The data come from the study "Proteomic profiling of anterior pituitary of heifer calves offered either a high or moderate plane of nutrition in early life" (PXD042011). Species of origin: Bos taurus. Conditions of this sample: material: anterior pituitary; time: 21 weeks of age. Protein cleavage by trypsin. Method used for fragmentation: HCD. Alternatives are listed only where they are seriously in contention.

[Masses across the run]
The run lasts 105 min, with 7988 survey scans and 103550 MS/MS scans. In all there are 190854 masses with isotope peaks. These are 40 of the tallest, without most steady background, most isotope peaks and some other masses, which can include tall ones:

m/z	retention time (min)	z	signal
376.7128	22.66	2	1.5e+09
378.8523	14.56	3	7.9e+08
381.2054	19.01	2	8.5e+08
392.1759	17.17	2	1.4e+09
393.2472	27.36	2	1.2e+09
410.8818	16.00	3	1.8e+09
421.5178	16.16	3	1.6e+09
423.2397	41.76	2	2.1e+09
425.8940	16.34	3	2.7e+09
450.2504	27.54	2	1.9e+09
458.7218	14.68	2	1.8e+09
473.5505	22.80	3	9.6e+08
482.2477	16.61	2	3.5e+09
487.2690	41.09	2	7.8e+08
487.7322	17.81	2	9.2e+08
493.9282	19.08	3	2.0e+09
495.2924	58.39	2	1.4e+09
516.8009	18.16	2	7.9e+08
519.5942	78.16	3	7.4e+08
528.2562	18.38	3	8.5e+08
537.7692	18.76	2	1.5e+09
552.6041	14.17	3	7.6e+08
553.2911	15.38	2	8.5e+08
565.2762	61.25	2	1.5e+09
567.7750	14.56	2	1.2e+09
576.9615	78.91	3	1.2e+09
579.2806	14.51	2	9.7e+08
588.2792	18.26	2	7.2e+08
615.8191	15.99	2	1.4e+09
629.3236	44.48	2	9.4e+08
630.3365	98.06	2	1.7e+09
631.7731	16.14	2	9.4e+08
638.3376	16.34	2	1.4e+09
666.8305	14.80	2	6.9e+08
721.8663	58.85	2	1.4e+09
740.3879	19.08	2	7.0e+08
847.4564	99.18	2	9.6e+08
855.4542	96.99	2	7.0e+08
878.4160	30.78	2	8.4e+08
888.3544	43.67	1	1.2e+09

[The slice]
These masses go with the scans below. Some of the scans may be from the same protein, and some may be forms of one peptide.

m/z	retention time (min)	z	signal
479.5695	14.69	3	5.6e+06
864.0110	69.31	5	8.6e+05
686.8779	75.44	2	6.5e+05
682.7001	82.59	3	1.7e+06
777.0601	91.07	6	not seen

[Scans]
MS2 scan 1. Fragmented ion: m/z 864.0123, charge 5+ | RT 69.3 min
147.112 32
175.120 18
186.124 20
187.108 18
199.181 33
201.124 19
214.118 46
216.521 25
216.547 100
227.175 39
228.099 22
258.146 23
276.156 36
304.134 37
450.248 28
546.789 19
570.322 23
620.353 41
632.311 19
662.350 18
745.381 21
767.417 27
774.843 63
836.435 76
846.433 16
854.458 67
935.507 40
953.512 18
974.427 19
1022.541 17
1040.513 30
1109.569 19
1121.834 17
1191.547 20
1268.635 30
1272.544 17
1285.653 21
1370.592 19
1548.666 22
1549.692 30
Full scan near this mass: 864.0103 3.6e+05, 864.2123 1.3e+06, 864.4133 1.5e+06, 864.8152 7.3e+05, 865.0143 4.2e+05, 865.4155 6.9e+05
First choice: VNVHGIFSVSSASLVEVHKFEENEEPMETDQNAKEEEK
Est. probability: 0.90
Could also be: n/a
Peak labels:
| m/z | ion |
|---|---|
| 147.11 | y1 |
| 186.12 | a2 |
| 187.11 | SV internal |
| 201.12 | SL internal |
| 214.12 | b2 |
| 258.15 | y2-H2O |
| 276.16 | y2 |
| 450.25 | b4 |
| 620.35 | b6 |
| 767.42 | b7 |
| 774.84 | y13(2+) |
| 836.44 | b8-H2O |
| 854.46 | b8 |
| 935.51 | b9-H2O |
| 953.51 | b9 |
| 1022.54 | b10-H2O |
| 1109.57 | b11-H2O |
| 1121.83 | y29(3+) |
| 1191.55 | y10 |
| 1268.64 | b13-NH3 |
| 1285.65 | b13 |
| 1548.67 | y13 |

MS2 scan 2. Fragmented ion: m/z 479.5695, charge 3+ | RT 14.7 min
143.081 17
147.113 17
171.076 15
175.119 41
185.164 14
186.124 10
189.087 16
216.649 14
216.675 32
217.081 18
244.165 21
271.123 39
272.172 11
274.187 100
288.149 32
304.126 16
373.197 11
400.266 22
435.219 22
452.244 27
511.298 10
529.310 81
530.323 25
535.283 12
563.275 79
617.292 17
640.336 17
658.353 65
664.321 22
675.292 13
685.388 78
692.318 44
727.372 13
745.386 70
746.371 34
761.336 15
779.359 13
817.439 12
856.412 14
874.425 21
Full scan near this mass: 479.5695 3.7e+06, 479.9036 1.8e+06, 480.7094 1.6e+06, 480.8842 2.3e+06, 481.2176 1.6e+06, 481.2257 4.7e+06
First choice: MRFQESEERPK
Est. probability: 0.99
Could also be: n/a
Peak labels:
| m/z | ion |
|---|---|
| 147.11 | y1 |
| 189.09 | ES-CO internal |
| 217.08 | ES internal |
| 244.17 | y2 |
| 271.12 | b2-NH3 |
| 288.15 | b2 |
| 373.20 | y6(2+) |
| 400.27 | y3 |
| 435.22 | b3 |
| 511.30 | y4-H2O |
| 529.31 | y4 |
| 535.28 | a4 |
| 563.28 | b4 |
| 640.34 | y5-H2O |
| 658.35 | y5 |
| 664.32 | a5 |
| 675.29 | b5-NH3 |
| 692.32 | b5 |
| 727.37 | y6-H2O |
| 745.39 | y6 |
| 761.34 | b6-H2O |
| 779.36 | b6 |
| 856.41 | y7-H2O |
| 874.43 | y7 |

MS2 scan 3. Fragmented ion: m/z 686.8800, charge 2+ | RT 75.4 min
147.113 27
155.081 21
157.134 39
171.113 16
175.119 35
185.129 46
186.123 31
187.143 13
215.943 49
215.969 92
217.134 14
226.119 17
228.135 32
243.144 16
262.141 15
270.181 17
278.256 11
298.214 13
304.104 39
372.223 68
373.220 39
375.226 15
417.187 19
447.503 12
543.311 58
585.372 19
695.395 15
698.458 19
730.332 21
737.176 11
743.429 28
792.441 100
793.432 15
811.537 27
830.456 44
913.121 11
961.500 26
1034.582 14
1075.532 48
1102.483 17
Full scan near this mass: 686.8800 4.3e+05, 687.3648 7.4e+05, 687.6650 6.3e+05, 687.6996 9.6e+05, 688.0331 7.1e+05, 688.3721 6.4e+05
First choice: ALINMSSLPALDK
Est. probability: 0.99
Could also be: n/a
Peak labels:
| m/z | ion |
|---|---|
| 147.11 | y1 |
| 157.13 | a2 |
| 185.13 | b2 |
| 262.14 | y2 |
| 298.21 | b3 |
| 372.22 | y7(2+) |
| 375.23 | y3 |
| 543.31 | y5 |
| 743.43 | y7 |
| 830.46 | b8 |
| 961.50 | y9 |
| 1075.53 | y10 |

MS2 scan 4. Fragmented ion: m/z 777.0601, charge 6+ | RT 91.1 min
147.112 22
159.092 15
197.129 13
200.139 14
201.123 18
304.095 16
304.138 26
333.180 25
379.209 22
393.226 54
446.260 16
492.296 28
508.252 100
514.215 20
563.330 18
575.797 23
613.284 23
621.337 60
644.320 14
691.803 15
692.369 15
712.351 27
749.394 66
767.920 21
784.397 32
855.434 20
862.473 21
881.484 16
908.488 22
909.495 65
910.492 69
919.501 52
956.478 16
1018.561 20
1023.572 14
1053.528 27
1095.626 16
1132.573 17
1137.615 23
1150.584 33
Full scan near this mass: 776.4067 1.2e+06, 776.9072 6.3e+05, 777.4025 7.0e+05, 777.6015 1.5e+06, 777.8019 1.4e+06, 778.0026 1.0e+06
First choice: no reliable match

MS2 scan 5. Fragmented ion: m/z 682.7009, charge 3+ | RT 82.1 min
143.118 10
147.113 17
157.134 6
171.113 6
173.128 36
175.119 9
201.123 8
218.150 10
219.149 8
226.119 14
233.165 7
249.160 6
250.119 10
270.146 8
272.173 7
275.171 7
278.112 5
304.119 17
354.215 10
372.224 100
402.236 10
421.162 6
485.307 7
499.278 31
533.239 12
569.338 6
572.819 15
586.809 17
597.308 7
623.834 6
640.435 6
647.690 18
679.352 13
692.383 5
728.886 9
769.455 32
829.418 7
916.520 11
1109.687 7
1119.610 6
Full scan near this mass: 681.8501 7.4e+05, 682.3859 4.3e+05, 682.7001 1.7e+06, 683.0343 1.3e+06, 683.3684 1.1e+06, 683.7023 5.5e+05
First choice: no confident match

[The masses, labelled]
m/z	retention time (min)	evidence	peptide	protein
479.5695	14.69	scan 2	MRFQESEERPK	HSPA4
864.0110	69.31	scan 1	VNVHGIFSVSSASLVEVHKFEENEEPMETDQNAKEEEK	HSPA4
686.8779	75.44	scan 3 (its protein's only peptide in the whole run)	ALINMSSLPALDK	NCBP3 (rests on one peptide)
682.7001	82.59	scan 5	not assigned	-
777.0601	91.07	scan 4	not assigned	-

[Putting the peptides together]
- Scans 1 and 2: 2 peptides of Heat shock 70 kDa protein 4 (HSPA4, E1BBY7). These scans cover residues 484-521 and 687-697 of its 840 residues.